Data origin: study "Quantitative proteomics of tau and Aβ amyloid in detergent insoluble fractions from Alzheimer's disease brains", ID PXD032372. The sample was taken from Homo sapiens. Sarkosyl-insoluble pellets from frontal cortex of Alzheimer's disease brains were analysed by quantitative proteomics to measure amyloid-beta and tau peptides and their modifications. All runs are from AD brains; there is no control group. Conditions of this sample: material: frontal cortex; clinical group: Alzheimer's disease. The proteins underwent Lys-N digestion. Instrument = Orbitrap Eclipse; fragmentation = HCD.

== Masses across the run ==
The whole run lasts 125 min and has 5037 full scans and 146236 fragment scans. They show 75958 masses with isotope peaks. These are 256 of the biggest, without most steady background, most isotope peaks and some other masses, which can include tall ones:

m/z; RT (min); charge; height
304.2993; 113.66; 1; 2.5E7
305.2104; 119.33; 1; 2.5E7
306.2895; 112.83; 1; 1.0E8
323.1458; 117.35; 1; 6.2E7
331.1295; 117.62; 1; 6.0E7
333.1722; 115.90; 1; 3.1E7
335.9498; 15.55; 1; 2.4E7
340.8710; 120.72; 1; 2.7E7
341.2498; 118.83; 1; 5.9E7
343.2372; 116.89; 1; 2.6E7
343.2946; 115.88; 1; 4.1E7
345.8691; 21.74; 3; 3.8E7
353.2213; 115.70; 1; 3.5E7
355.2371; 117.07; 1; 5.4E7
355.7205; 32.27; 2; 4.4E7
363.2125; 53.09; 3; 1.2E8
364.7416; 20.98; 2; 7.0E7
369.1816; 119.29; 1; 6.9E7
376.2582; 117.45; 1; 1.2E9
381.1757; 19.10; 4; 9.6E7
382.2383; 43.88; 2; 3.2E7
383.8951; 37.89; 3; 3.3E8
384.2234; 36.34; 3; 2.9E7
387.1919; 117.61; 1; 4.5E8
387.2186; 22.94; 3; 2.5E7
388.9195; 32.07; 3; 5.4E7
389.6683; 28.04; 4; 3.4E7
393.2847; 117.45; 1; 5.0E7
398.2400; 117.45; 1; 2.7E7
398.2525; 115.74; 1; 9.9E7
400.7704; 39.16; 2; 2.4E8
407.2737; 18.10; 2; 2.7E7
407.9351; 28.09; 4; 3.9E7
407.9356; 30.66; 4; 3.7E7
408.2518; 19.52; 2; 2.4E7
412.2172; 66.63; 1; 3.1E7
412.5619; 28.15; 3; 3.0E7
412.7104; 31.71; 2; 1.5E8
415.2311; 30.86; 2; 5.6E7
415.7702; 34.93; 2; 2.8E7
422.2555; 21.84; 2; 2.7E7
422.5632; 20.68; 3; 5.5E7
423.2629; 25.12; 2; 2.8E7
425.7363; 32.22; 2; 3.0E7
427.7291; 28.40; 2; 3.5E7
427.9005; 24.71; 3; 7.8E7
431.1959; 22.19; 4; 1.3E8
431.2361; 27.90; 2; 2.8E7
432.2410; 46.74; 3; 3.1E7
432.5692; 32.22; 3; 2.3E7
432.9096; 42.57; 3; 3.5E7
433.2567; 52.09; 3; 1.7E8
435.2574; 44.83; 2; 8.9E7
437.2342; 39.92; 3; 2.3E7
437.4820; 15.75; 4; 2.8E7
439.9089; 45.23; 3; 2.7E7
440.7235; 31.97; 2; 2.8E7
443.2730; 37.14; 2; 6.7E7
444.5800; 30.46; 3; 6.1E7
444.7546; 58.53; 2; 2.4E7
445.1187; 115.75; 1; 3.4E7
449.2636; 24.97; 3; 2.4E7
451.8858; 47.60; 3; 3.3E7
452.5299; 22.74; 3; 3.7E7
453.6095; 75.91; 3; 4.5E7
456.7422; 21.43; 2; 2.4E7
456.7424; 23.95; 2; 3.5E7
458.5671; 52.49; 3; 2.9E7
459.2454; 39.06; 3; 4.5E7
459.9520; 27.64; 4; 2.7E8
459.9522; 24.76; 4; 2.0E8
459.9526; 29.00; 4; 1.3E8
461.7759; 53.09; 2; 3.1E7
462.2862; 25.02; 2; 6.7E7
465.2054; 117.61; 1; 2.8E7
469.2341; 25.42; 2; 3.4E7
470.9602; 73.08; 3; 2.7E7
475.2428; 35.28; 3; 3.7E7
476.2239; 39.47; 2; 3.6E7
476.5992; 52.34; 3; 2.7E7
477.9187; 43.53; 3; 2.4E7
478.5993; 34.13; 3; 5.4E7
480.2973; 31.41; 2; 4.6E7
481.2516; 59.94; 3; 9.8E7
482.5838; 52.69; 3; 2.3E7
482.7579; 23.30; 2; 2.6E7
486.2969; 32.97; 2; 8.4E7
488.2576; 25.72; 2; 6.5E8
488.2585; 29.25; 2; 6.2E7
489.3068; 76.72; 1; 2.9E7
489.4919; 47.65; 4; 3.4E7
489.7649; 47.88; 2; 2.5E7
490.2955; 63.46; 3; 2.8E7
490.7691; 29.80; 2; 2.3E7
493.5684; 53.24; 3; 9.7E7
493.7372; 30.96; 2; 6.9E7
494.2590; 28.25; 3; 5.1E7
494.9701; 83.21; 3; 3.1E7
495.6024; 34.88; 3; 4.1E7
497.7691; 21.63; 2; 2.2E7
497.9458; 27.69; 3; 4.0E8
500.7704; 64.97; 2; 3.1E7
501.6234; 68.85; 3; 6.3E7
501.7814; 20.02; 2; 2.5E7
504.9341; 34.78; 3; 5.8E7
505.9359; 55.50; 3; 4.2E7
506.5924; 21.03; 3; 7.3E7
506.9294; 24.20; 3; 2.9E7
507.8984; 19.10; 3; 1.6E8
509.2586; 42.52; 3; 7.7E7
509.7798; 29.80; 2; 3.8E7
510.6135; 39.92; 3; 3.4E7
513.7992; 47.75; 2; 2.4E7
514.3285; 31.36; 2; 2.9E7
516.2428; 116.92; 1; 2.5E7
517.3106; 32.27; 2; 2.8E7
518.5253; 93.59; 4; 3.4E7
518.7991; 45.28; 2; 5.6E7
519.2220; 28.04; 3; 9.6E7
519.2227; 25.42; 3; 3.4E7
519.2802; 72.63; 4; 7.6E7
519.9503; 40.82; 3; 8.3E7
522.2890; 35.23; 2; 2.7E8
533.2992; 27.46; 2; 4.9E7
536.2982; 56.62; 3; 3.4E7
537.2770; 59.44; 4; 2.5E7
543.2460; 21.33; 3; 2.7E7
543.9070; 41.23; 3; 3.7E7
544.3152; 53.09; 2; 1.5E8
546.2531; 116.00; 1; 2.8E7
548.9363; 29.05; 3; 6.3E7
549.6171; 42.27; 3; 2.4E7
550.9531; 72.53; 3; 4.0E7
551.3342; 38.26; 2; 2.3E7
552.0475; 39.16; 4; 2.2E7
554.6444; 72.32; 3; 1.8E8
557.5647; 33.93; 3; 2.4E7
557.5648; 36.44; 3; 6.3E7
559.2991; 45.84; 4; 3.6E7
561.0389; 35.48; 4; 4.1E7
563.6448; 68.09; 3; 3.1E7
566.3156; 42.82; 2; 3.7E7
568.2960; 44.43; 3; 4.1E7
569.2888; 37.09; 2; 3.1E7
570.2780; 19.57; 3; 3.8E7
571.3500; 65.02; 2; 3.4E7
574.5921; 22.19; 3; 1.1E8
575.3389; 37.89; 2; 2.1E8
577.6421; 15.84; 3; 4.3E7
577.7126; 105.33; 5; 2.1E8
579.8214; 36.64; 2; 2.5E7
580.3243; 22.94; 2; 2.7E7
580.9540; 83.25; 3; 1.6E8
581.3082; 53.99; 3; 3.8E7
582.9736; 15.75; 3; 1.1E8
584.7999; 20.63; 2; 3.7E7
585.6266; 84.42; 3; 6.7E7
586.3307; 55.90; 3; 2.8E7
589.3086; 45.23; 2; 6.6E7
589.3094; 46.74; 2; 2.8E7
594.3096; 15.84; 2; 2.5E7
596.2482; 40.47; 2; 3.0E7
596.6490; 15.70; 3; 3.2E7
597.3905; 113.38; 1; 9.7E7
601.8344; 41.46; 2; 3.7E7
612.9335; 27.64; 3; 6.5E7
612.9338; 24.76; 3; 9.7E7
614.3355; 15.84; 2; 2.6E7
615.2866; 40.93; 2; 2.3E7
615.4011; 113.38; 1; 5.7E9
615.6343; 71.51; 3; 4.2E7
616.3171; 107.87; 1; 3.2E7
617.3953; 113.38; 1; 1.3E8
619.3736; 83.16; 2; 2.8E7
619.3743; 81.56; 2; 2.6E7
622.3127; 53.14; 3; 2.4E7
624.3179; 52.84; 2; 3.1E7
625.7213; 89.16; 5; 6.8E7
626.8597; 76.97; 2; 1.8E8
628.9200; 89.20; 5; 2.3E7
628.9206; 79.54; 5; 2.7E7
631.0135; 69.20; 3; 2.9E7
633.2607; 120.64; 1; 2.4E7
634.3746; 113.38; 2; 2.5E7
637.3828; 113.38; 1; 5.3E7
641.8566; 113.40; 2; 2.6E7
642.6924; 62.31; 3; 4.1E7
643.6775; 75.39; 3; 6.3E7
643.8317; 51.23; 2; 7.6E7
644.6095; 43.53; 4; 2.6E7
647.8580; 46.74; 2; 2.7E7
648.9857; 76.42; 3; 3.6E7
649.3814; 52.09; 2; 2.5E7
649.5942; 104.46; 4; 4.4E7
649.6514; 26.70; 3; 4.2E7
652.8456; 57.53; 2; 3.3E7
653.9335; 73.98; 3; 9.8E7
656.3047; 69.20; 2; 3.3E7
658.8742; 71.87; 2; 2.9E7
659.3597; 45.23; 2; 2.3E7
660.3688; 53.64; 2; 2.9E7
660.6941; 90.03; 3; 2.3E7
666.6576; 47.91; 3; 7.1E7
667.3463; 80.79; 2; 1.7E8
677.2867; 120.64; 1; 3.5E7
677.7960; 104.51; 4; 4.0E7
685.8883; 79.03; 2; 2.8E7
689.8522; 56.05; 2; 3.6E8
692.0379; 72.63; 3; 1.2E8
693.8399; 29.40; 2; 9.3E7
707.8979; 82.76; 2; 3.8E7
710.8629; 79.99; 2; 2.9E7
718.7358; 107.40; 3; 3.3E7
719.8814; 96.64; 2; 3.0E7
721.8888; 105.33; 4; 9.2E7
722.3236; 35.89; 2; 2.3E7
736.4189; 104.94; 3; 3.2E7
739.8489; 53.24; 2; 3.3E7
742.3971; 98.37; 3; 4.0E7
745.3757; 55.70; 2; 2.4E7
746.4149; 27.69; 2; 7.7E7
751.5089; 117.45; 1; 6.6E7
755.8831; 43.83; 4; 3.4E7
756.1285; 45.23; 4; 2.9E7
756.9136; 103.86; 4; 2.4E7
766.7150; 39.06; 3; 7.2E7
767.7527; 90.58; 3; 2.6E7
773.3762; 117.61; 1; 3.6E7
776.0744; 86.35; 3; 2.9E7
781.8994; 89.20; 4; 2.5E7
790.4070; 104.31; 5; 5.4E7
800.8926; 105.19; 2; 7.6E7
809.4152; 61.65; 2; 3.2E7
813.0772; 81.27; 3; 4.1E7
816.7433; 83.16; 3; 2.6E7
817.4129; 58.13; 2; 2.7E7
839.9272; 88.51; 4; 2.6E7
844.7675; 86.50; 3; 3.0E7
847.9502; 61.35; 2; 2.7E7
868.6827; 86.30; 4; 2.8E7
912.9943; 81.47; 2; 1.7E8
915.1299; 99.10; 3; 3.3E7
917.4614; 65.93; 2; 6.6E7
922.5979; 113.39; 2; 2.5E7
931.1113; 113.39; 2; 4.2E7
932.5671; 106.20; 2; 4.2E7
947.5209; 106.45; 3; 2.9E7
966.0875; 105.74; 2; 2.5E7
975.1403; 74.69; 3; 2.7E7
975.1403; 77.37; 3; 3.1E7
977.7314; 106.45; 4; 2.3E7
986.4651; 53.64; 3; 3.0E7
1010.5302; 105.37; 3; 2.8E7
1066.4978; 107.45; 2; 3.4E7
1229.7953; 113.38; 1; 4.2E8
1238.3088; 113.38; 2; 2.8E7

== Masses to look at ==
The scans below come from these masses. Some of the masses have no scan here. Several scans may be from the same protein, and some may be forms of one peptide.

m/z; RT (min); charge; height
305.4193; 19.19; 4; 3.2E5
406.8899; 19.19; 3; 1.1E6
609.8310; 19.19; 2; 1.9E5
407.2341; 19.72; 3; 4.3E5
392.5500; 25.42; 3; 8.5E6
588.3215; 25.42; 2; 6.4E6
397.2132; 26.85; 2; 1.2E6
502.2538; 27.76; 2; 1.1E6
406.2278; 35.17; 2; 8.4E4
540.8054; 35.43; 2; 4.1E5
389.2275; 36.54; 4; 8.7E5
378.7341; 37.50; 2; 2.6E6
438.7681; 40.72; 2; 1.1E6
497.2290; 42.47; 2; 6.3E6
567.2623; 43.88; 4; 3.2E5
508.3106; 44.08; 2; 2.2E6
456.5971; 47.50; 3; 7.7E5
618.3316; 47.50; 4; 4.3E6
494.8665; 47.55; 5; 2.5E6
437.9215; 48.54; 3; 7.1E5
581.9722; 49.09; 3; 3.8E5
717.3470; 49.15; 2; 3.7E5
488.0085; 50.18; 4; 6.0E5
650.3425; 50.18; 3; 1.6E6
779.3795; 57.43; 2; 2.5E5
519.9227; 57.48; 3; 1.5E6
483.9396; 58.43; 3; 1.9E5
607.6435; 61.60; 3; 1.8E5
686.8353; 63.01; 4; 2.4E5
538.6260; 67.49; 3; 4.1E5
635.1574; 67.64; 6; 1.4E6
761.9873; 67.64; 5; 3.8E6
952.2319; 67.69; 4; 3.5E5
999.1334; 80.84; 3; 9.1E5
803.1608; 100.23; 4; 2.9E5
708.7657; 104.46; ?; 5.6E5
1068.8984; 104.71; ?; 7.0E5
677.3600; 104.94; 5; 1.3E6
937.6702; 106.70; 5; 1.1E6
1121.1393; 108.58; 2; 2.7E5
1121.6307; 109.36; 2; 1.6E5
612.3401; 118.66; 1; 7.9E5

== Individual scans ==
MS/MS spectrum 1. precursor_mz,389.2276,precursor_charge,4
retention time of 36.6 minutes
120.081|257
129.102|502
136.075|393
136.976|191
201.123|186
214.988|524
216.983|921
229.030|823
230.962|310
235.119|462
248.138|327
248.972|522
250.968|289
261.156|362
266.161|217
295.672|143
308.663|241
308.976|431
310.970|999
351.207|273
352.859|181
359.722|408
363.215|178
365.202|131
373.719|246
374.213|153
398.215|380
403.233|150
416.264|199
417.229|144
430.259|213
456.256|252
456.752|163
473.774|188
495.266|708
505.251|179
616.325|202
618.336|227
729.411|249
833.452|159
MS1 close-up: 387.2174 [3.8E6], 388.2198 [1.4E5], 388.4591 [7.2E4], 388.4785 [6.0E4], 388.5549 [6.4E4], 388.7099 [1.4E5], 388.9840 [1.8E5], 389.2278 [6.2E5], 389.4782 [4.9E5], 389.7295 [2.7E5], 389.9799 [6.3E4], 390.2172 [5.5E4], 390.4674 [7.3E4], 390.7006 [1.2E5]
Fragment matches:
m/z 136.075: imm. Y
m/z 248.138: y4^2
m/z 261.156: y2
m/z 308.663: b5-NH3^2
m/z 363.215: int. PHK
m/z 365.202: b6-NH3^2
m/z 373.719: b6^2
m/z 398.215: y3
m/z 430.259: b7^2
m/z 473.774: b8^2
m/z 495.266: y4
m/z 505.251: int. ARNY
m/z 616.325: b5-NH3
m/z 729.411: b6-NH3
ID: KARNYLLSLPHKN (prob. 99%)
Protein: Mitogen-activated protein kinase 1 (MAPK1, P28482)

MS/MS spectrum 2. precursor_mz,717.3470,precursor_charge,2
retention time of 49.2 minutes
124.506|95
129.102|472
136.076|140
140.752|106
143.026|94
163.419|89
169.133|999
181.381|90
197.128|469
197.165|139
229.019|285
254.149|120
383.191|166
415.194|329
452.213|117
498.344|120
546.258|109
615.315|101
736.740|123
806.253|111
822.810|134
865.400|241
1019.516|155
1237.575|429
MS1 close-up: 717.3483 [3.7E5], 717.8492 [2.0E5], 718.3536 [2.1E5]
Fragment matches:
m/z 136.076: imm. Y
m/z 169.133: a2
m/z 197.128: b2
m/z 254.149: b3
m/z 383.191: b4
m/z 415.194: y4
m/z 452.213: b5-H2O
m/z 615.315: y6
m/z 865.400: y8
m/z 1019.516: b10
m/z 1237.575: y12
ID: PVGESVSYSIHSTA (prob. 90%)
Protein: Tyrosine-protein phosphatase non-receptor type substrate 1 (SIRPA, P78324)

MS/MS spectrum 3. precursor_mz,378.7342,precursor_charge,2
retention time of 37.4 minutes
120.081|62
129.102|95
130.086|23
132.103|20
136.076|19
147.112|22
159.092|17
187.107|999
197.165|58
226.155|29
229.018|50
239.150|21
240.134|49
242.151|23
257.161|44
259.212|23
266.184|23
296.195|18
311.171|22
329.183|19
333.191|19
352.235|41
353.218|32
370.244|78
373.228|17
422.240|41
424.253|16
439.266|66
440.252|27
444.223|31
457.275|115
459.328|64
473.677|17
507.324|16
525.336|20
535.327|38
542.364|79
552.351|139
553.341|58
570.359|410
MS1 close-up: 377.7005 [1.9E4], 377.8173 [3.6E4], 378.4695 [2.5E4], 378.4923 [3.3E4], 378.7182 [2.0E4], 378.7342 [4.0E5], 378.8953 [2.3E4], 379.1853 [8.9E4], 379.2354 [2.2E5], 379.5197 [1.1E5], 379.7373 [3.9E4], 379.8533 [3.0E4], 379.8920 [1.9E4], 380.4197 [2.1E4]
Fragment matches:
m/z 187.107: y2
m/z 239.150: b2-H2O
m/z 240.134: b2-NH3
m/z 242.151: int. QI
m/z 257.161: b2
m/z 311.171: int. QIS-H2O
m/z 329.183: int. QIS
m/z 352.235: b3-H2O
m/z 353.218: b3-NH3
m/z 370.244: b3
m/z 439.266: b4-H2O
m/z 440.252: b4-NH3
m/z 457.275: b4
m/z 542.364: a5
m/z 552.351: b5-H2O
m/z 570.359: b5
ID: KQISLPA (prob. 98%)
Protein: Mitochondrial glutamate carrier 1 (SLC25A22, Q9H936)

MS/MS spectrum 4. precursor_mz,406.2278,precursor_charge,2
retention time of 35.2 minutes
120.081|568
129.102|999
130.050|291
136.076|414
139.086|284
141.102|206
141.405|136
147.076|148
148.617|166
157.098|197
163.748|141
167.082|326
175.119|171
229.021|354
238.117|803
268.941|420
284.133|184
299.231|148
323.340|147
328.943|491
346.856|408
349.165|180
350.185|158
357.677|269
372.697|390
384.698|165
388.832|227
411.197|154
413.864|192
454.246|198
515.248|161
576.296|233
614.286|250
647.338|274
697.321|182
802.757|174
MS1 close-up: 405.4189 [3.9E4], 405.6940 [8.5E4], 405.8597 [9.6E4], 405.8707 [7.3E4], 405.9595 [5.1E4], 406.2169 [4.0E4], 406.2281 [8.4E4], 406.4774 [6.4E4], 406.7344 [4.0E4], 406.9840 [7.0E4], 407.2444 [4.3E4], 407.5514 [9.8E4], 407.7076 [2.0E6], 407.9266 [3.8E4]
Fragment matches: no ion series assigned
ID: not identified

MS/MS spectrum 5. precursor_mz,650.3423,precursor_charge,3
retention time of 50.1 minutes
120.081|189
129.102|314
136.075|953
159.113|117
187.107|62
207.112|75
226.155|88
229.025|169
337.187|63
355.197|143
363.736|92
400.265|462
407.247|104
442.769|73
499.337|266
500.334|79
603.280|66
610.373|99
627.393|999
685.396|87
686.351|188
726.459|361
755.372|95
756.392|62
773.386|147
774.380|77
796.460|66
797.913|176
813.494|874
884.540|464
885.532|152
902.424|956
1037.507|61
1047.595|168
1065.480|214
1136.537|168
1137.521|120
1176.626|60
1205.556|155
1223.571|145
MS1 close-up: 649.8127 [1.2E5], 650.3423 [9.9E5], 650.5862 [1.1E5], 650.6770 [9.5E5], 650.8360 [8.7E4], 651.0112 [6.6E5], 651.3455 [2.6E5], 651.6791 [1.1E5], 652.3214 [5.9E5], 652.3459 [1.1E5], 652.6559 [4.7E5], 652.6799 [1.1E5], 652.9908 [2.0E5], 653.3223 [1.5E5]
Fragment matches:
m/z 120.081: imm. F
m/z 129.102: y1-H2O
m/z 136.075: imm. Y
m/z 159.113: int. SV-CO
m/z 187.107: int. SV
m/z 226.155: b2
m/z 337.187: b3-H2O
m/z 355.197: b3
m/z 363.736: y6^2
m/z 400.265: y3
m/z 407.247: y7^2
m/z 442.769: y8^2
m/z 499.337: y4
m/z 603.280: b11-H2O^2
m/z 610.373: y5-NH3
m/z 627.393: y5
m/z 686.351: b6
m/z 726.459: y6
m/z 755.372: b7-H2O
m/z 773.386: b7
m/z 796.460: y7-NH3
m/z 797.913: y14^2
m/z 813.494: y7
m/z 884.540: y8
m/z 902.424: b8
m/z 1047.595: y9
m/z 1065.480: b9
m/z 1136.537: b10
m/z 1176.626: y10
m/z 1205.556: b11-H2O
m/z 1223.571: b11
ID: KPEPSFSEYASVQVPRK (prob. 99%)
Protein: Tyrosine-protein phosphatase non-receptor type substrate 1 (SIRPA, P78324)

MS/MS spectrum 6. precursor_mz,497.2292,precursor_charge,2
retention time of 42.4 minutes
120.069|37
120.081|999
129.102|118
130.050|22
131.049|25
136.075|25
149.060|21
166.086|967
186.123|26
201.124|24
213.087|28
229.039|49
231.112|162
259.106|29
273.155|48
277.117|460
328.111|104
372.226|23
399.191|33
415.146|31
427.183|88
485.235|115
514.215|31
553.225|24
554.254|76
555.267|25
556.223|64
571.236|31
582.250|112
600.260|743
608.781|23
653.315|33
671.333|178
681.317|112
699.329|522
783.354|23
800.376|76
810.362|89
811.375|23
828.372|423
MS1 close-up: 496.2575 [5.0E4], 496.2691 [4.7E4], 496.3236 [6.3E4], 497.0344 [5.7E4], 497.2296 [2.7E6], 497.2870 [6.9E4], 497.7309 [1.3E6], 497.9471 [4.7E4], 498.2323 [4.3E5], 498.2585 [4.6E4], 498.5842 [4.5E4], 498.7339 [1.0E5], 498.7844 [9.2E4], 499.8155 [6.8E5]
Fragment matches:
m/z 120.081: imm. F
m/z 166.086: y1
m/z 186.123: b2
m/z 213.087: int. PD
m/z 273.155: b3
m/z 277.117: y2-H2O
m/z 328.111: int. PDD
m/z 415.146: int. SPDD
m/z 427.183: int. PDDV
m/z 485.235: b5
m/z 556.223: int. PDDVE
m/z 582.250: b6-H2O
m/z 600.260: b6
m/z 671.333: a7
m/z 681.317: b7-H2O
m/z 699.329: b7
m/z 800.376: a8
m/z 810.362: b8-H2O
m/z 828.372: b8
ID: KGSPDDVEF (prob. 99%)
Protein: Tyrosine-protein phosphatase non-receptor type substrate 1 (SIRPA, P78324) (or a close relative)

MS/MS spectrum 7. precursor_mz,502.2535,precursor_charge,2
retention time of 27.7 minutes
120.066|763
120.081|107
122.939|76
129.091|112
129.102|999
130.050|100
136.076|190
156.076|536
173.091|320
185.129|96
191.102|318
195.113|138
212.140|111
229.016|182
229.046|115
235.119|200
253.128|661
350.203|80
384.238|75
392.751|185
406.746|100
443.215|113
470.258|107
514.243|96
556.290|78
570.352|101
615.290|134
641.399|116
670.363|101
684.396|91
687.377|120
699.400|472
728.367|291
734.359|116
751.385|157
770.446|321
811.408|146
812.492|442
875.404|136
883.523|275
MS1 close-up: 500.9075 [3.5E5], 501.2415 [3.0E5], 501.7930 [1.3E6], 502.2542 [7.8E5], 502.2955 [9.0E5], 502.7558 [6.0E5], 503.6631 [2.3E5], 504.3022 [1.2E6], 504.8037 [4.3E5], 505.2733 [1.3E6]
Fragment matches:
m/z 120.081: imm. F
m/z 156.076: y1
m/z 212.140: b2-CH4SO
m/z 235.119: y2-H2O
m/z 253.128: y2
m/z 514.243: y4
m/z 615.290: y5
m/z 687.377: b6-CH4SO
m/z 728.367: y6
m/z 734.359: b6-NH3
m/z 751.385: b6
m/z 811.408: y7-CH4SO
m/z 875.404: y7
ID: KM(ox)LTFNPH (prob. 99%)
Protein: Mitogen-activated protein kinase 1 (MAPK1, P28482)

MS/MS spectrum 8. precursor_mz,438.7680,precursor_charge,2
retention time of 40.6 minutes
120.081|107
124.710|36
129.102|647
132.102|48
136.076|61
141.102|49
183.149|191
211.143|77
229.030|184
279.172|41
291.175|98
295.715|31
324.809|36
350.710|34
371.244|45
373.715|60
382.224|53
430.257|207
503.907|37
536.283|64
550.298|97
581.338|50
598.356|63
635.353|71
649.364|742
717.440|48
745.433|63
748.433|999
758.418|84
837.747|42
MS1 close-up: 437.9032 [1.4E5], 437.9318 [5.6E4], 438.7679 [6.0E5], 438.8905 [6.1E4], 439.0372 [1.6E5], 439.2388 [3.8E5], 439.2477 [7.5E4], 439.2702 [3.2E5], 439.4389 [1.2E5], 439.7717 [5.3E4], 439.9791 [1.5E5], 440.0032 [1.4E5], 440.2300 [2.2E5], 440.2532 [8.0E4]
Fragment matches:
m/z 120.081: imm. F
m/z 132.102: y1
m/z 211.143: b2-NH3
m/z 279.172: y2
m/z 291.175: b5-NH3^2
m/z 430.257: precursor-NH3^2
m/z 550.298: y4
m/z 581.338: b5-NH3
m/z 649.364: y5
m/z 717.440: a6
m/z 745.433: b6
m/z 748.433: y6
ID: KVVRDFL (prob. 95%)
Protein: Protein-arginine deiminase type-2 (PADI2, Q9Y2J8)

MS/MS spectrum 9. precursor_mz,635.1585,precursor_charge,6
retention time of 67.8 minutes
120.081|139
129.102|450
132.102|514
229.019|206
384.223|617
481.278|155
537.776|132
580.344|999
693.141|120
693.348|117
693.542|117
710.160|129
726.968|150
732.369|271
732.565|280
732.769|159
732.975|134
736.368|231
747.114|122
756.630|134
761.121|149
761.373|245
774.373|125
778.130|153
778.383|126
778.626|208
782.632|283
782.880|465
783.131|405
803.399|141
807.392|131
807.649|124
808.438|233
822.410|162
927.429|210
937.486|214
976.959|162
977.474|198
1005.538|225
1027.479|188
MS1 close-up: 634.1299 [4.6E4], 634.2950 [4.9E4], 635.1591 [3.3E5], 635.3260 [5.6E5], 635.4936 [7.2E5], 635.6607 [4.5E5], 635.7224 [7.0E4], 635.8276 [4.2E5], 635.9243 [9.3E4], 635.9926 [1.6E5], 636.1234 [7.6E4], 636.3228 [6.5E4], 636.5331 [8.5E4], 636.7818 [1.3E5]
Fragment matches:
m/z 120.081: imm. F
m/z 132.102: y1
m/z 384.223: b4
m/z 481.278: b5
m/z 580.344: b6
m/z 808.438: b17^2
m/z 927.429: y16^2
m/z 976.959: y17^2
m/z 1005.538: y9
m/z 1027.479: y18^2
ID: KPSAPVVSGPAARATPQHTVSFTC(cam)ESHGFSPRDITL (prob. 90%)
Protein: Tyrosine-protein phosphatase non-receptor type substrate 1 (SIRPA, P78324) (or a close relative)

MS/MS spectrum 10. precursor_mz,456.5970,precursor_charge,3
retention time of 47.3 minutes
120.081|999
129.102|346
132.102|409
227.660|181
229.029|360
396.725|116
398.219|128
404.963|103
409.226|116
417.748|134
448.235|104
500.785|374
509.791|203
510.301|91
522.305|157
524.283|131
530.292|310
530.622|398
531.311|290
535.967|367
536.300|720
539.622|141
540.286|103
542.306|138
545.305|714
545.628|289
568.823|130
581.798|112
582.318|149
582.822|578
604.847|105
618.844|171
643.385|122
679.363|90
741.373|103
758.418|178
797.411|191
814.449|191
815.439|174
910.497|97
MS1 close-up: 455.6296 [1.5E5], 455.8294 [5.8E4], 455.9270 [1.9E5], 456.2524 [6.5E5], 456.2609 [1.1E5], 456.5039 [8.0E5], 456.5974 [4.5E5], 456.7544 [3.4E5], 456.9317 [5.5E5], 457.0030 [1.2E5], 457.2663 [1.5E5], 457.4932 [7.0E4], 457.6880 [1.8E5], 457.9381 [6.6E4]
Fragment matches:
m/z 120.081: imm. F
m/z 132.102: y1
m/z 417.748: b7^2
m/z 500.785: b9-H2O^2
m/z 509.791: b9^2
m/z 536.300: b10-H2O^2
m/z 545.305: b10^2
m/z 618.844: b11^2
ID: KILRHEGPSAFL (prob. 90%)
Protein: Mitochondrial glutamate carrier 1 (SLC25A22, Q9H936)

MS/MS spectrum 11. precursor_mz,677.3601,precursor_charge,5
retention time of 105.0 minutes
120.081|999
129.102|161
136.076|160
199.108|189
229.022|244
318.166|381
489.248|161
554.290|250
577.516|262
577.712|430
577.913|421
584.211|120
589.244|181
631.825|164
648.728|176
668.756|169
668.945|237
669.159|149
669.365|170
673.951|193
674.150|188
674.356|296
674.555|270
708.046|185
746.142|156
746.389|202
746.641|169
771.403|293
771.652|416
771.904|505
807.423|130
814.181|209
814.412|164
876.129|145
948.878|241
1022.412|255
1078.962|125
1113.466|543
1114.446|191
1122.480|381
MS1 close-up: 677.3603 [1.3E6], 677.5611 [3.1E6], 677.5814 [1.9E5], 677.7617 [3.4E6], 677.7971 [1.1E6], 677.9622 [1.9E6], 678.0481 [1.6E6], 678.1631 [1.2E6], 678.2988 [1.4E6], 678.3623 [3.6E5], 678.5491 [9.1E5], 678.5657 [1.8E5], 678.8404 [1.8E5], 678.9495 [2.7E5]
Fragment matches:
m/z 136.076: imm. Y
m/z 489.248: y10^2
m/z 554.290: y15^3
m/z 631.825: y12^2
m/z 673.951: precursor-NH3^5
m/z 674.150: precursor-NH3^5 13C
m/z 674.356: precursor-NH3^5 13C2
m/z 674.555: precursor-NH3^5 13C3
m/z 814.412: y9
m/z 876.129: b22^3
ID: (ac)-AGLTDLQRLQARVEELERWVYGPGGARGSR (prob. 60%)
Protein: Dynactin subunit 3 (DCTN3, O75935), if the peptide is right

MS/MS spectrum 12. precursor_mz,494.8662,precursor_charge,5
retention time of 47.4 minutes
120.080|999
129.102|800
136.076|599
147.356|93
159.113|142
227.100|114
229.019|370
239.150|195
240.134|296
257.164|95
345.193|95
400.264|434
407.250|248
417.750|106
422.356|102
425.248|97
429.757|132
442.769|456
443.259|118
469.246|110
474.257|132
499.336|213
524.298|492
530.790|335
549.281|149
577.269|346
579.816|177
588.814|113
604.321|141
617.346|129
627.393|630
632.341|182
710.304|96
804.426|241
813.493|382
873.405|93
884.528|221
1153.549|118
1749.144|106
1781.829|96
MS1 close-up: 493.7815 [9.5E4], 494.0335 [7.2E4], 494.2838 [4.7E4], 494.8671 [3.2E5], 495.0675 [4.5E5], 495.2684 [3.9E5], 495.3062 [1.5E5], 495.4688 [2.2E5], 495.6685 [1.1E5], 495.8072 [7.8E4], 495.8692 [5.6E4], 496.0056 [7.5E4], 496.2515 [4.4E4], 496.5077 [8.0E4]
Relative to scan 5, the neutral mass is about 521.29 Da heavier. Recurring here: scan 5's y3, y4, y5, y7, y7^2, y8 and y8^2.
Fragment matches:
m/z 120.080: b2-H2O^2
m/z 129.102: y1-H2O
m/z 136.076: imm. Y
m/z 227.100: int. PE
m/z 239.150: b2-H2O
m/z 240.134: b2-NH3
m/z 257.164: b2
m/z 400.264: y3
m/z 407.250: y7^2
m/z 425.248: b4
m/z 442.769: y8^2
m/z 469.246: y21^5
m/z 499.336: y4
m/z 524.298: y9^2
m/z 530.790: b10^2
m/z 579.816: y10-H2O^2
m/z 588.814: y10^2
m/z 604.321: b11^2
m/z 627.393: y5
m/z 632.341: y11^2
m/z 813.493: y7
m/z 884.528: y8
ID: KQPAPKPEPSFSEYASVQVPRK (prob. 99%)
Protein: Tyrosine-protein phosphatase non-receptor type substrate 1 (SIRPA, P78324)

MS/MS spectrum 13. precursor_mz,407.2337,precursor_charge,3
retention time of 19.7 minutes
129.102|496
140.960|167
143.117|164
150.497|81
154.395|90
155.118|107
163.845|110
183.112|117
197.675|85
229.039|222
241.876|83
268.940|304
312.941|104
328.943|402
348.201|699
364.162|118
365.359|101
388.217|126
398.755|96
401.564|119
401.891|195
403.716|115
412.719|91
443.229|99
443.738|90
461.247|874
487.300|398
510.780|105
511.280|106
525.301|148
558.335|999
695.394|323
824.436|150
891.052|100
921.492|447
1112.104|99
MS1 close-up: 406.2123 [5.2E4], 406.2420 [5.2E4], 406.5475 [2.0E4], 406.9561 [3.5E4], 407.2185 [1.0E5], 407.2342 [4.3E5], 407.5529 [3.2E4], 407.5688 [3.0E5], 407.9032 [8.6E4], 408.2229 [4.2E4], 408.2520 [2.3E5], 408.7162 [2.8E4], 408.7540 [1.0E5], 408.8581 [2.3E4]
Fragment matches:
m/z 183.112: b2-NH3
m/z 348.201: y6^2
m/z 364.162: int. PEH
m/z 401.564: precursor-NH3^3
m/z 403.716: y7-H2O^2
m/z 412.719: y7^2
m/z 461.247: y8^2
m/z 487.300: y4
m/z 510.780: y9^2
m/z 511.280: y9^2 13C
m/z 525.301: b5
m/z 558.335: y5
m/z 695.394: y6
m/z 824.436: y7
m/z 921.492: y8
ID: KAVPEHAARLQ (prob. 99%)
Protein: Dynactin subunit 3 (DCTN3, O75935)

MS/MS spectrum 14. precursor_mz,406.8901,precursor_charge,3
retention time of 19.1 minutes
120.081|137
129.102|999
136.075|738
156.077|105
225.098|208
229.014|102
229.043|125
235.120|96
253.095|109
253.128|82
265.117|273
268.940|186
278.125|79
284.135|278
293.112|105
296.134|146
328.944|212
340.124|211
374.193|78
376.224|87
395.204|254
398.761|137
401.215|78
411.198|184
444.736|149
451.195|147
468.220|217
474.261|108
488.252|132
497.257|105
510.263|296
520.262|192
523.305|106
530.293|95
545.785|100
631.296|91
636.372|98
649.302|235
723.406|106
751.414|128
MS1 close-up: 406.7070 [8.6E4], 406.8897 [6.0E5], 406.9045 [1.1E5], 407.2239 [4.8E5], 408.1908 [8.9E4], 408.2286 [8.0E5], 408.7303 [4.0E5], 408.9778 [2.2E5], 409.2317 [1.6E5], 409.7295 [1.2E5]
Fragment matches:
m/z 235.120: y2-H2O
m/z 253.128: y2
m/z 376.224: y7^2
m/z 401.215: precursor-NH3^3
m/z 411.198: y4
m/z 451.195: b4-NH3
m/z 468.220: b4
m/z 510.263: y5
m/z 545.785: y10^2
ID: KSHDLKVSAHP (prob. 99%)
Protein: Tyrosine-protein phosphatase non-receptor type substrate 1 (SIRPA, P78324) (or a close relative)

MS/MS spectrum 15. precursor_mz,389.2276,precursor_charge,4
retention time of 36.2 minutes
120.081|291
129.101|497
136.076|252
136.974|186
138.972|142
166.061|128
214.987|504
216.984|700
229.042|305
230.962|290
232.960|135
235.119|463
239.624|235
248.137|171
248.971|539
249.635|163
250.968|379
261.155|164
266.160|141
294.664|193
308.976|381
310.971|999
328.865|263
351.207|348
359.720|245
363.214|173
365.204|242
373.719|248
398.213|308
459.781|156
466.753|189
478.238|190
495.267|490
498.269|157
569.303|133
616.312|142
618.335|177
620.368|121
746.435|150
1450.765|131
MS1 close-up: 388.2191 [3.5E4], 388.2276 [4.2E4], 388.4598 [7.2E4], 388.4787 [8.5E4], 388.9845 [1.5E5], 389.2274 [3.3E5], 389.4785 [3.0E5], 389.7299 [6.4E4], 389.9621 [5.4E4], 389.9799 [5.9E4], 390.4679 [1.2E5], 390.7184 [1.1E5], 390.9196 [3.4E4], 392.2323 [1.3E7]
Same precursor as scan 1 and at about the same time. Recurring here: that scan's b6^2, y2, y3, y4 and y4^2.
Fragment matches:
m/z 136.076: imm. Y
m/z 239.624: y4-NH3^2
m/z 248.137: y4^2
m/z 261.155: y2
m/z 363.214: int. PHK
m/z 365.204: b6-NH3^2
m/z 373.719: b6^2
m/z 398.213: y3
m/z 478.238: y4-NH3
m/z 495.267: y4
m/z 616.312: b5-NH3
m/z 746.435: b6
ID: KARNYLLSLPHKN (prob. 90%)
Protein: Mitogen-activated protein kinase 1 (MAPK1, P28482)

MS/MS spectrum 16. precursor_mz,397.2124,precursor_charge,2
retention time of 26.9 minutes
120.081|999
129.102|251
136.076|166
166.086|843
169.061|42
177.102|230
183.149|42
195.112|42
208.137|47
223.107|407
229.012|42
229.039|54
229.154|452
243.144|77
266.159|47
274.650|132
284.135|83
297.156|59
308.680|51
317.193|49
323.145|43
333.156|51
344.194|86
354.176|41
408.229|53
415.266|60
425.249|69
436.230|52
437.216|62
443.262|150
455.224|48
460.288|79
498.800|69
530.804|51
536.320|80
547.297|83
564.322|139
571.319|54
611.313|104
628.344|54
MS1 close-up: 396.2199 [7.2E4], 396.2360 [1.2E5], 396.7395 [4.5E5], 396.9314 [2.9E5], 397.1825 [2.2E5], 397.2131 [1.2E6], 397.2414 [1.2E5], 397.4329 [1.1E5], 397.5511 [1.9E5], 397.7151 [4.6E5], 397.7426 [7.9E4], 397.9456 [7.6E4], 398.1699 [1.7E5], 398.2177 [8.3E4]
Fragment matches:
m/z 120.081: imm. F
m/z 166.086: y1
m/z 223.107: y2
m/z 243.144: b2
m/z 333.156: y3-H2O
m/z 344.194: b3
m/z 415.266: a4
m/z 425.249: b4-H2O
m/z 443.262: b4
m/z 571.319: b5
m/z 611.313: b6-NH3
m/z 628.344: b6
ID: KNTVQGF (prob. 90%)
Protein: Heat shock 70 kDa protein 4 (HSPA4, P34932)

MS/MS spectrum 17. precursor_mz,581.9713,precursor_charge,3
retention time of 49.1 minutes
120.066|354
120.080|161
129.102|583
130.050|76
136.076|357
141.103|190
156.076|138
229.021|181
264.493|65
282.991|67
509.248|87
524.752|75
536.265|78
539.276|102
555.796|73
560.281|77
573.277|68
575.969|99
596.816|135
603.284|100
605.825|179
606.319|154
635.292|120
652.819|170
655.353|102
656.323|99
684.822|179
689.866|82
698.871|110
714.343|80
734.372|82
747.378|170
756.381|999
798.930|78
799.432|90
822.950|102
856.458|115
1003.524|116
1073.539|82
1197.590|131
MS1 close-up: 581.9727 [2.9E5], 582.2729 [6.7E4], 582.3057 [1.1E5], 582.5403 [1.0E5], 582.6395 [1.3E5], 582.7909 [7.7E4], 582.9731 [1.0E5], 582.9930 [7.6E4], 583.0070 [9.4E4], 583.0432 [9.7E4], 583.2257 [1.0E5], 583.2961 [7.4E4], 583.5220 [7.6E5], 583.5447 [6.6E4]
Fragment matches:
m/z 120.066: y1
m/z 120.080: imm. F
m/z 509.248: b4
m/z 539.276: y14^3
m/z 575.969: precursor-H2O^3
m/z 596.816: b10-H2O^2
m/z 605.825: b10^2
m/z 655.353: b11^2
m/z 656.323: b5
m/z 689.866: b12-H2O^2
m/z 698.871: b12^2
m/z 747.378: b13-H2O^2
m/z 756.381: b13^2
ID: KEGH(cam)FPRVTTVSDLT (prob. 50%); else KE(cam)GHFPRVTTVSDLT (prob. 25%)
The site of the modification is ambiguous.
Protein: Tyrosine-protein phosphatase non-receptor type substrate 1 (SIRPA, P78324) (or a close relative), if the peptide is right

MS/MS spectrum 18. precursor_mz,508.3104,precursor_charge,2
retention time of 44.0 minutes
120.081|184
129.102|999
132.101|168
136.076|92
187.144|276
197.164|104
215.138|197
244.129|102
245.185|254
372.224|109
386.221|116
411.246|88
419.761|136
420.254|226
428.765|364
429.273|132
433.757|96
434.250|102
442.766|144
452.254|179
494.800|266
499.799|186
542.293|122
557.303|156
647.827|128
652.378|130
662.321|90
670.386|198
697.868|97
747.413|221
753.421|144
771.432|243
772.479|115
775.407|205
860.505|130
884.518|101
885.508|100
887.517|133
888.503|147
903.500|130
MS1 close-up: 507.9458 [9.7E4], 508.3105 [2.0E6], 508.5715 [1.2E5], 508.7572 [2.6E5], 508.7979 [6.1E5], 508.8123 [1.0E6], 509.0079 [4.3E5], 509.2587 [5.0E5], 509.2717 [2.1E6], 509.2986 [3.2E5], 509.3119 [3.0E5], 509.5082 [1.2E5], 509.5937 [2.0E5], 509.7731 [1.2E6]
Fragment matches:
m/z 132.101: y1
m/z 244.129: b2
m/z 245.185: y2
m/z 386.221: b7^2
m/z 433.757: b8-H2O^2
m/z 434.250: b8-NH3^2
m/z 442.766: b8^2
m/z 499.799: precursor-NH3^2
m/z 557.303: b5
m/z 652.378: b6-H2O
m/z 670.386: b6
m/z 753.421: b7-H2O
m/z 771.432: b7
m/z 884.518: b8
m/z 887.517: y8
ID: KDGQKLTLL (prob. 99%)
Protein: Mitochondrial glutamate carrier 1 (SLC25A22, Q9H936)

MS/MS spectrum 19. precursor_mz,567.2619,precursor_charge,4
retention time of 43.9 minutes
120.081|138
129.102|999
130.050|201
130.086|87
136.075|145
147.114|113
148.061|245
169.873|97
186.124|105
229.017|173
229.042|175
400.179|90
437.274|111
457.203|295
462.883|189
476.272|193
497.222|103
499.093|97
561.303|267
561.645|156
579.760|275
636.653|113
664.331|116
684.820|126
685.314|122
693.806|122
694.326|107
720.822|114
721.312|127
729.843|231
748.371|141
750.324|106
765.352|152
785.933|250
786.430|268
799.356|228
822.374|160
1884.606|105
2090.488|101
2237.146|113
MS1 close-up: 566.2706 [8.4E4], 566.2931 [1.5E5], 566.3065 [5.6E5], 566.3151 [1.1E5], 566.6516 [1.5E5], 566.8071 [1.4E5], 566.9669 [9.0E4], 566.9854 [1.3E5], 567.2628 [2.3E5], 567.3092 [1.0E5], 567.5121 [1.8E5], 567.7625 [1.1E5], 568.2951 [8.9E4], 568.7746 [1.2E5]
Fragment matches:
m/z 130.050: y1-H2O
m/z 136.075: imm. Y
m/z 148.061: y1
m/z 186.124: b3^2
m/z 462.883: b11^3
m/z 476.272: y4
m/z 579.760: b9^2
m/z 684.820: b11-H2O^2
m/z 685.314: b11-NH3^2
m/z 720.822: b12-NH3^2
m/z 721.312: y6-NH3
m/z 822.374: b14^2
ID: KNKEDQYDHLDAADM(ox)TKVE (prob. 90%)
Protein: Heat shock 70 kDa protein 4 (HSPA4, P34932)

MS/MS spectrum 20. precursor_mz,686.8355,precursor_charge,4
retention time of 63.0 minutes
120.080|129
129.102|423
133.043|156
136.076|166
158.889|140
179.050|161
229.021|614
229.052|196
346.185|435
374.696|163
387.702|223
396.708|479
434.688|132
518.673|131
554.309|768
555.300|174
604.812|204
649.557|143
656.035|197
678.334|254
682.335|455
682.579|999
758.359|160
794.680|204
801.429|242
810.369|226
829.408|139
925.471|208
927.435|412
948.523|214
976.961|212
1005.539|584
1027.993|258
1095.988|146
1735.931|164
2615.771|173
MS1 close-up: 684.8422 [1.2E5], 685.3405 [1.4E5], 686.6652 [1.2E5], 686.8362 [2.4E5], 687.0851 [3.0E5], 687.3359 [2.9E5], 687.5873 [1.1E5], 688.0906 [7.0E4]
Against scan 9, this peptide measures about 1061.59 Da lighter. Shared peaks include that scan's y9, y16^2 and y17^2.
Fragment matches:
m/z 120.080: imm. F
m/z 133.043: imm. C(cam)
m/z 346.185: b6^2
m/z 387.702: b7-H2O^2
m/z 396.708: b7^2
m/z 554.309: b5
m/z 604.812: b11-H2O^2
m/z 682.335: precursor-H2O^4
m/z 682.579: precursor-NH3^4
m/z 758.359: b13^2
m/z 810.369: y14^2
m/z 927.435: y16^2
m/z 948.523: y8
m/z 976.961: y17^2
m/z 1005.539: y9
ID: RATPQHTVSFTC(cam)ESHGFSPRDITL (prob. 90%)
Protein: Tyrosine-protein phosphatase non-receptor type substrate 1 (SIRPA, P78324) (or a close relative)

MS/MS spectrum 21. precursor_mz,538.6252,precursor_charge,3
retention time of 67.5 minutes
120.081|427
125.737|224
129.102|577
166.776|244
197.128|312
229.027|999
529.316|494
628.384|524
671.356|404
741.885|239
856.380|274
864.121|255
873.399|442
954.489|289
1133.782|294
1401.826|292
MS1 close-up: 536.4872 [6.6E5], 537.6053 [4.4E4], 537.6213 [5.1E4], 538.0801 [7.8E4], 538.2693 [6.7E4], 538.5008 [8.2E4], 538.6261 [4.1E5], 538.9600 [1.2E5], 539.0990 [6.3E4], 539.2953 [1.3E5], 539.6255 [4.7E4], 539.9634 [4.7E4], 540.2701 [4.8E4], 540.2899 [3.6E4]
Fragment matches:
m/z 120.081: imm. F
m/z 197.128: int. PV
m/z 529.316: b5
m/z 628.384: b6
m/z 671.356: y6
m/z 741.885: b14^2
m/z 856.380: y8-NH3
m/z 873.399: y8
ID: KGFPVVLDSPRDGNL (prob. 90%)
Protein: Protein-arginine deiminase type-2 (PADI2, Q9Y2J8)

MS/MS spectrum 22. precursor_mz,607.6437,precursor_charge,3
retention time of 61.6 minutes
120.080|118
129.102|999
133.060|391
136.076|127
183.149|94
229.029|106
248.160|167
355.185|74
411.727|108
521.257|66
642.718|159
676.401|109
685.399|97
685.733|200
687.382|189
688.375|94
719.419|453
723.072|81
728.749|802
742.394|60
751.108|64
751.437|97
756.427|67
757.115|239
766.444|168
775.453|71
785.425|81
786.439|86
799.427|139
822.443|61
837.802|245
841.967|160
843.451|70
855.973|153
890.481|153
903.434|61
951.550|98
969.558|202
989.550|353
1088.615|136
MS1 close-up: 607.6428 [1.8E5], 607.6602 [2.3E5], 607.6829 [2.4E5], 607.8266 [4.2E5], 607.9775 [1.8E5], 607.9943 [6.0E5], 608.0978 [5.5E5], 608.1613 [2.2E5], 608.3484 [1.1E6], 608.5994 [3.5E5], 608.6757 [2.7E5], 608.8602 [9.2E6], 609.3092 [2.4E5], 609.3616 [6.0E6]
Fragment matches:
m/z 120.080: imm. F
m/z 136.076: imm. Y
m/z 685.399: y6
m/z 756.427: y7
ID: KPEPSFSEYASVQVPR (prob. 60%)
Protein: Tyrosine-protein phosphatase non-receptor type substrate 1 (SIRPA, P78324), if the peptide is right

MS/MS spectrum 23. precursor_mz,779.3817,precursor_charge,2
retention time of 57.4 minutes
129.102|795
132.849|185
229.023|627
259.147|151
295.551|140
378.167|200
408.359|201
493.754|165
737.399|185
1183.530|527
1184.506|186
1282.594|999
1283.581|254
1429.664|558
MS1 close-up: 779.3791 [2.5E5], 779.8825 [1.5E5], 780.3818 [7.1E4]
Fragment matches:
m/z 259.147: b2-NH3
m/z 737.399: y6
m/z 1183.530: y10
m/z 1282.594: y11
m/z 1429.664: y12
ID: KFVSEDDRNSFTL (prob. 90%)
Protein: Heat shock 70 kDa protein 4 (HSPA4, P34932)

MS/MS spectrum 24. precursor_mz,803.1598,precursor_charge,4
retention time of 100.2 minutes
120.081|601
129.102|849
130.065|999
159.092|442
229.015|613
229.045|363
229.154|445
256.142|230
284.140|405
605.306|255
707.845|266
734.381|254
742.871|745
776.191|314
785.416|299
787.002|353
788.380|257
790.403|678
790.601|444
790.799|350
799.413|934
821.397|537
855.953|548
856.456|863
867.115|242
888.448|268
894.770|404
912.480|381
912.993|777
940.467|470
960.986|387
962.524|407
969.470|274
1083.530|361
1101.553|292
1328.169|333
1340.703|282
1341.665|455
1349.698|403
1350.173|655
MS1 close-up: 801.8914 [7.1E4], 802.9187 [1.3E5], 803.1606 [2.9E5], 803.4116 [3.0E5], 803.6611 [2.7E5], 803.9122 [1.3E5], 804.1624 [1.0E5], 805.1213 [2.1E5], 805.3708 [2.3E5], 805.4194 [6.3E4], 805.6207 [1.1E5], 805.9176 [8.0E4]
Fragment matches:
m/z 129.102: b2^2
m/z 159.092: imm. W
m/z 229.154: y2
m/z 742.871: b14^2
m/z 790.403: b15-H2O^2
m/z 799.413: b15^2
m/z 855.953: b16^2
m/z 856.456: b16^2 13C
ID: KKASWTWGPEGQGAILLVNC(cam)DRETPWLP (prob. 90%)
Protein: Protein-arginine deiminase type-2 (PADI2, Q9Y2J8)

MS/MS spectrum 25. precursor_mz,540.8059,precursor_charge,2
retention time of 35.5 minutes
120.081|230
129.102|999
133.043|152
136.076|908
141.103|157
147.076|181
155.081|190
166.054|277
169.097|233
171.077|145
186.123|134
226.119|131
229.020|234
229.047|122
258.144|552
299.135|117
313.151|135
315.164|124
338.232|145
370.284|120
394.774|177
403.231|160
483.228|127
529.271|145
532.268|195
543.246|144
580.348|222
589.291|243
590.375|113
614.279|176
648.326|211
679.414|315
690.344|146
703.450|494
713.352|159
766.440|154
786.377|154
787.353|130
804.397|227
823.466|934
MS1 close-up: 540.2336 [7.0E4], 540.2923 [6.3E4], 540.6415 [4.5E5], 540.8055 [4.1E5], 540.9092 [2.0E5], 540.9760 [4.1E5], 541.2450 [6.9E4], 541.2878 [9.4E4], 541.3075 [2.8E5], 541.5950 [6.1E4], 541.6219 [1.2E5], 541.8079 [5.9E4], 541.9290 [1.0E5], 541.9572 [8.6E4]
Fragment matches:
m/z 226.119: int. GPA
m/z 258.144: y3
m/z 313.151: int. SGPA
m/z 315.164: y4
m/z 403.231: b9-H2O^2
m/z 580.348: b6
m/z 679.414: b7
m/z 766.440: b8
m/z 823.466: b9
ID: KPSAPVVSGPAA (prob. 90%)
Protein: Tyrosine-protein phosphatase non-receptor type substrate 1 (SIRPA, P78324) (or a close relative)

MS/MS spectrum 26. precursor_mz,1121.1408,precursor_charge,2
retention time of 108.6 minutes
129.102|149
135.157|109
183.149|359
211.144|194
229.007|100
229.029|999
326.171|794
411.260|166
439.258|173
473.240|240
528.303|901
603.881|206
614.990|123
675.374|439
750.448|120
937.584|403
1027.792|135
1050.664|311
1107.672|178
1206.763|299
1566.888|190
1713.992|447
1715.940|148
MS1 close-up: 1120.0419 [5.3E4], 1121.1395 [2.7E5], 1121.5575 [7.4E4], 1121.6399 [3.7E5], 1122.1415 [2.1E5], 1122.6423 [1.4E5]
Fragment matches:
m/z 183.149: int. PI-CO
m/z 211.144: int. PI
m/z 326.171: int. PID
m/z 439.258: int. PIDL
m/z 473.240: int. FPID
m/z 528.303: y5
m/z 603.881: b13^2
m/z 675.374: y6
m/z 750.448: b8-NH3
m/z 937.584: b10
m/z 1050.664: b11
m/z 1107.672: b12
m/z 1206.763: b13
m/z 1566.888: b16
m/z 1713.992: b17
m/z 1715.940: y17
ID: KLINGGIAGLIGVTC(cam)VFPIDLA (prob. 90%)
Protein: Mitochondrial glutamate carrier 1 (SLC25A22, Q9H936)

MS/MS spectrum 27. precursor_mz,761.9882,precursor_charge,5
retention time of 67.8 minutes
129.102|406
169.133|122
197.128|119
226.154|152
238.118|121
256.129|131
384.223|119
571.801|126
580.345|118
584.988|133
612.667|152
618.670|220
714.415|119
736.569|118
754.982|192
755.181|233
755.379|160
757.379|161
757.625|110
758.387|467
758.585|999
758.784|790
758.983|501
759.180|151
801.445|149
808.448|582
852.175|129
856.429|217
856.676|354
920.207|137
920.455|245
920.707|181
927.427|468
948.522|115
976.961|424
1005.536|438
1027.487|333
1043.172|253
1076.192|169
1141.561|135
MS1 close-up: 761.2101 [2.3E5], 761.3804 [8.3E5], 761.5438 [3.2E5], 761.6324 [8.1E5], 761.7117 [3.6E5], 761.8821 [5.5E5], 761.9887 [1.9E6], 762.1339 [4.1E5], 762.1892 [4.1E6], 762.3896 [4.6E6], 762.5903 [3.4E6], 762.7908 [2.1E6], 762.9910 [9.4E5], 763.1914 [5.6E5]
Same neutral mass as scan 9, at another charge and at about the same time. Recurring here: scan 9's b4, b6, b17^2, y9, y16^2, y17^2 and y18^2.
Fragment matches:
m/z 169.133: int. PV-CO
m/z 197.128: int. PV
m/z 226.154: b2
m/z 238.118: int. PSA-H2O
m/z 256.129: int. PSA
m/z 384.223: b4
m/z 571.801: y10^2
m/z 580.345: b6
m/z 584.988: b18^3
m/z 618.670: b19^3
m/z 714.415: y6
m/z 758.387: precursor-H2O^5
m/z 758.585: precursor-NH3^5
m/z 758.784: precursor-NH3^5 13C
m/z 758.983: precursor-NH3^5 13C2
m/z 759.180: precursor-NH3^5 13C3
m/z 801.445: y7
m/z 808.448: b17^2
m/z 927.427: y16^2
m/z 948.522: y8
m/z 976.961: y17^2
m/z 1005.536: y9
m/z 1027.487: y18^2
m/z 1043.172: y29^3
m/z 1076.192: y30^3
m/z 1141.561: y32^3
ID: KPSAPVVSGPAARATPQHTVSFTC(cam)ESHGFSPRDITL (prob. 90%)
Protein: Tyrosine-protein phosphatase non-receptor type substrate 1 (SIRPA, P78324) (or a close relative)

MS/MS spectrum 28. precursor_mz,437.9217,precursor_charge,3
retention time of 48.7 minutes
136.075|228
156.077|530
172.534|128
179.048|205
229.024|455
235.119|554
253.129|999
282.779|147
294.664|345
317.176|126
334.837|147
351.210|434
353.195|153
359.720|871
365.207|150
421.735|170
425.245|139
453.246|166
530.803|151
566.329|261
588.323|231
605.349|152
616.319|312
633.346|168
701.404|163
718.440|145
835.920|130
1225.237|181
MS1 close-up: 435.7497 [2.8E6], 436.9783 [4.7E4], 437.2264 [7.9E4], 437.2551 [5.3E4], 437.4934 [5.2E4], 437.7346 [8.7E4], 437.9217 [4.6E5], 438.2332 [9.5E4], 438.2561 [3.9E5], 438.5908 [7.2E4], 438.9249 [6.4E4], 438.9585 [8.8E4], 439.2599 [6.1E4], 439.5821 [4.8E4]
Fragment matches:
m/z 136.075: imm. Y
m/z 156.077: y1
m/z 235.119: y2-H2O
m/z 253.129: y2
m/z 317.176: b5^2
m/z 365.207: b6-NH3^2
m/z 453.246: y4
m/z 566.329: y5
m/z 605.349: a5
m/z 616.319: b5-NH3
m/z 633.346: b5
ID: KARNYLLSLPH (prob. 99%)
Protein: Mitogen-activated protein kinase 1 (MAPK1, P28482)

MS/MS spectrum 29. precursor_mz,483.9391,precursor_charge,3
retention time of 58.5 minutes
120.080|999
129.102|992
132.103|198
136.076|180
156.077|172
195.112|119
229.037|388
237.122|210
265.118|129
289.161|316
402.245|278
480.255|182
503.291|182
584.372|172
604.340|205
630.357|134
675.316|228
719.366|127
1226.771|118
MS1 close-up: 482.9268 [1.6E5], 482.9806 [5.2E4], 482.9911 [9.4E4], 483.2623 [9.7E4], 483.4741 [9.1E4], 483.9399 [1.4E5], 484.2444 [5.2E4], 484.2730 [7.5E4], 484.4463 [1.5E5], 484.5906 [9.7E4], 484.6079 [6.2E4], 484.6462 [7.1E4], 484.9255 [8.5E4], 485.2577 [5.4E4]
Fragment matches:
m/z 120.080: imm. F
m/z 289.161: y3
m/z 402.245: y4
m/z 503.291: y5
m/z 584.372: b6
m/z 604.340: y6
m/z 719.366: y7
ID: KVLATAFDTTLGGR (prob. 90%)
Protein: Heat shock 70 kDa protein 4 (HSPA4, P34932)

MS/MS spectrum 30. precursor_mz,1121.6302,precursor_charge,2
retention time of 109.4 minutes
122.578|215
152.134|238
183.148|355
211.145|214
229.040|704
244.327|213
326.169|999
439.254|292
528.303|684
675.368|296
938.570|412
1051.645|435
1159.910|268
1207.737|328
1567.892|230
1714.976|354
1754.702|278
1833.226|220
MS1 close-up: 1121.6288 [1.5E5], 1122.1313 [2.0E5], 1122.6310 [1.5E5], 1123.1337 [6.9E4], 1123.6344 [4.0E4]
Against scan 26, the neutral mass is about 0.98 Da heavier. Recurring here: that scan's y5 and y6. Moved by the same mass: scan 26's b10 to 938.570, b11 to 1051.645, b13 to 1207.737, b16 to 1567.892, b17 to 1714.976.
Fragment matches:
m/z 183.148: int. PI-CO
m/z 211.145: int. PI
m/z 326.169: int. PID
m/z 439.254: int. PIDL
m/z 528.303: y5
m/z 675.368: y6
m/z 938.570: b10
m/z 1051.645: b11
m/z 1207.737: b13
m/z 1567.892: b16
m/z 1714.976: b17
ID: KLIN(deam)GGIAGLIGVTC(cam)VFPIDLA (prob. 50%)
Protein: Mitochondrial glutamate carrier 1 (SLC25A22, Q9H936), if the peptide is right

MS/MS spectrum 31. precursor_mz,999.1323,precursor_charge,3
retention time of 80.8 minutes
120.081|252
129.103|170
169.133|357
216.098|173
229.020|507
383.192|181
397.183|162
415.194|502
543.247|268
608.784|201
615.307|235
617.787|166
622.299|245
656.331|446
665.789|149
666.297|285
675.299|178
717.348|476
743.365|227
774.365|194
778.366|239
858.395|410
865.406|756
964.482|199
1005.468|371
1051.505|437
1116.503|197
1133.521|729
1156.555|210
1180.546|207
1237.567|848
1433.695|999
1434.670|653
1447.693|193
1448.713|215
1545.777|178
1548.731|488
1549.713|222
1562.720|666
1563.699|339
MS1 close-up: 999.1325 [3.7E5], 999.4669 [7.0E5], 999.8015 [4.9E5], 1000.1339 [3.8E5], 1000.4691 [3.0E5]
Compared with scan 2, the neutral mass is about 1561.70 Da heavier. Recurring here: scan 2's y4, y6, y8 and y12.
Fragment matches:
m/z 120.081: imm. F
m/z 216.098: int. TN
m/z 383.192: int. PVGE
m/z 397.183: b4-NH3
m/z 415.194: y4
m/z 543.247: b5
m/z 608.784: b11-H2O^2
m/z 615.307: y6
m/z 617.787: b11^2
m/z 656.331: b6
m/z 666.297: b12-NH3^2
m/z 717.348: y14^2
m/z 743.365: b7
m/z 778.366: y7
m/z 858.395: b8
m/z 865.406: y8
m/z 964.482: y9
m/z 1005.468: b9
m/z 1051.505: y10
m/z 1116.503: b10-NH3
m/z 1133.521: b10
m/z 1180.546: y11
m/z 1237.567: y12
m/z 1433.695: y14
m/z 1447.693: b13
m/z 1548.731: y15
m/z 1562.720: b14
ID: KNGNELSDFQTNVDPVGESVSYSIHSTA (prob. 99%)
Protein: Tyrosine-protein phosphatase non-receptor type substrate 1 (SIRPA, P78324)

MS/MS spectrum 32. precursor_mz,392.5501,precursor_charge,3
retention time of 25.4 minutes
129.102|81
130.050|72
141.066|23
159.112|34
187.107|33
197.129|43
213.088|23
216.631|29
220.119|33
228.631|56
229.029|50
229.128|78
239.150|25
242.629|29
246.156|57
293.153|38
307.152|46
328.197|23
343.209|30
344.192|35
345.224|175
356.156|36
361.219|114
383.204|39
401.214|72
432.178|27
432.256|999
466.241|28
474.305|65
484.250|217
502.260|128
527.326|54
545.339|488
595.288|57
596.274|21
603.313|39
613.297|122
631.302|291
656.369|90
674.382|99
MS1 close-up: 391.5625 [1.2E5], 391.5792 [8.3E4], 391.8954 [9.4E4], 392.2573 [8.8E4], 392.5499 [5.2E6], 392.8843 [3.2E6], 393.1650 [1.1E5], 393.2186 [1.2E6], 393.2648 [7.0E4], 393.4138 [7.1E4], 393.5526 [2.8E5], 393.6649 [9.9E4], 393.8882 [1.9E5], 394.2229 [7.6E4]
Fragment matches:
m/z 159.112: int. SV-CO
m/z 187.107: int. SV
m/z 216.631: y4^2
m/z 229.128: y2-NH3
m/z 242.629: b6-H2O^2
m/z 246.156: y2
m/z 307.152: b7-H2O^2
m/z 328.197: y3-NH3
m/z 343.209: int. SVR
m/z 344.192: b4
m/z 345.224: y3
m/z 383.204: b5-H2O
m/z 401.214: b5
m/z 432.256: y4
m/z 484.250: b6-H2O
m/z 502.260: b6
m/z 527.326: y5-H2O
m/z 545.339: y5
m/z 603.313: a7
m/z 613.297: b7-H2O
m/z 631.302: b7
m/z 656.369: y6-H2O
m/z 674.382: y6
ID: KSGAGTELSVRA (prob. 99%)
Protein: Tyrosine-protein phosphatase non-receptor type substrate 1 (SIRPA, P78324) (or a close relative)

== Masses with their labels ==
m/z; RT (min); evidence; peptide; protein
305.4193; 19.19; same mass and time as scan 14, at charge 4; KSHDLKVSAHP; SIRPA (or a close relative)
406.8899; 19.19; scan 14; KSHDLKVSAHP; SIRPA (or a close relative)
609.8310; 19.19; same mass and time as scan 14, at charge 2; KSHDLKVSAHP; SIRPA (or a close relative)
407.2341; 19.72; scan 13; KAVPEHAARLQ; DCTN3
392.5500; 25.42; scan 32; KSGAGTELSVRA; SIRPA (or a close relative)
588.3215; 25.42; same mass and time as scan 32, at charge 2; KSGAGTELSVRA; SIRPA (or a close relative)
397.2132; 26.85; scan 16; KNTVQGF; HSPA4
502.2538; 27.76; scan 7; KM(ox)LTFNPH; MAPK1
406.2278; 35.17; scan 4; no label; -
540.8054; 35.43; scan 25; KPSAPVVSGPAA; SIRPA (or a close relative)
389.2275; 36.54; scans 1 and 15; KARNYLLSLPHKN; MAPK1
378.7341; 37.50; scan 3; KQISLPA; SLC25A22
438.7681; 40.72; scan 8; KVVRDFL; PADI2
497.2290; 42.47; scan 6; KGSPDDVEF; SIRPA (or a close relative)
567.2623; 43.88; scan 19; KNKEDQYDHLDAADM(ox)TKVE; HSPA4
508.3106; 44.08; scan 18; KDGQKLTLL; SLC25A22
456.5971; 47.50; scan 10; KILRHEGPSAFL; SLC25A22
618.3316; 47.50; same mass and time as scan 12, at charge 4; KQPAPKPEPSFSEYASVQVPRK; SIRPA
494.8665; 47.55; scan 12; KQPAPKPEPSFSEYASVQVPRK; SIRPA
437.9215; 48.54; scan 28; KARNYLLSLPH; MAPK1
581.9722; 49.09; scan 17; KEGH(cam)FPRVTTVSDLT (uncertain); SIRPA (or a close relative), if the peptide is right
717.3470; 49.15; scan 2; PVGESVSYSIHSTA; SIRPA
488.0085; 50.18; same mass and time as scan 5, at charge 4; KPEPSFSEYASVQVPRK; SIRPA
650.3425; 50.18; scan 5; KPEPSFSEYASVQVPRK; SIRPA
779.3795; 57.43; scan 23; KFVSEDDRNSFTL; HSPA4
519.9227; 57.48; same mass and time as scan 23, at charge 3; KFVSEDDRNSFTL; HSPA4
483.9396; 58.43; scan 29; KVLATAFDTTLGGR; HSPA4
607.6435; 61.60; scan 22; KPEPSFSEYASVQVPR (uncertain); SIRPA, if the peptide is right
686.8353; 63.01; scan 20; RATPQHTVSFTC(cam)ESHGFSPRDITL; SIRPA (or a close relative)
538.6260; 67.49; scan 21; KGFPVVLDSPRDGNL; PADI2
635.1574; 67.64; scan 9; KPSAPVVSGPAARATPQHTVSFTC(cam)ESHGFSPRDITL; SIRPA (or a close relative)
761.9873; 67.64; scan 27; KPSAPVVSGPAARATPQHTVSFTC(cam)ESHGFSPRDITL; SIRPA (or a close relative)
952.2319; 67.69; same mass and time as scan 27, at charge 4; KPSAPVVSGPAARATPQHTVSFTC(cam)ESHGFSPRDITL; SIRPA (or a close relative)
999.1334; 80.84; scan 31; KNGNELSDFQTNVDPVGESVSYSIHSTA; SIRPA
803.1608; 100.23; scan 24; KKASWTWGPEGQGAILLVNC(cam)DRETPWLP; PADI2
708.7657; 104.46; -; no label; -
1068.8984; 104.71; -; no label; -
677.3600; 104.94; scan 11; (ac)-AGLTDLQRLQARVEELERWVYGPGGARGSR (uncertain); DCTN3, if the peptide is right
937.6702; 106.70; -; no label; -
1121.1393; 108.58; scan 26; KLINGGIAGLIGVTC(cam)VFPIDLA; SLC25A22
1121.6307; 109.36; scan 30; KLIN(deam)GGIAGLIGVTC(cam)VFPIDLA (uncertain); SLC25A22, if the peptide is right
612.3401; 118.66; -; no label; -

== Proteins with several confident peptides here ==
- Scans 1, 7, 15 and 28: 3 peptides of Mitogen-activated protein kinase 1 (MAPK1, P28482). These scans cover residues 259-271 and 292-299 of its 360 residues.
- Scans 2, 5, 6, 9, 12, 14, 20, 25, 27, 31 and 32: 10 peptides of Tyrosine-protein phosphatase non-receptor type substrate 1 (SIRPA, P78324). These scans cover residues 126-182, 186-213, 343-353 and 483-504 of its 504 residues. 6 of the peptides could also come from a close relative. Scans 17 and 22 may belong here too.
- Scans 3, 10, 18 and 26: 4 peptides of Mitochondrial glutamate carrier 1 (SLC25A22, Q9H936). These scans cover residues 4-32, 96-104 and 274-285 of its 323 residues. Scan 30 may belong here too.
- Scans 8, 21 and 24: 3 peptides of Protein-arginine deiminase type-2 (PADI2, Q9Y2J8). These scans cover residues 136-163, 363-377 and 445-451 of its 665 residues.
- Scans 16, 19, 23 and 29: 4 peptides of Heat shock 70 kDa protein 4 (HSPA4, P34932). These scans cover residues 61-67, 221-234, 638-650 and 717-735 of its 840 residues.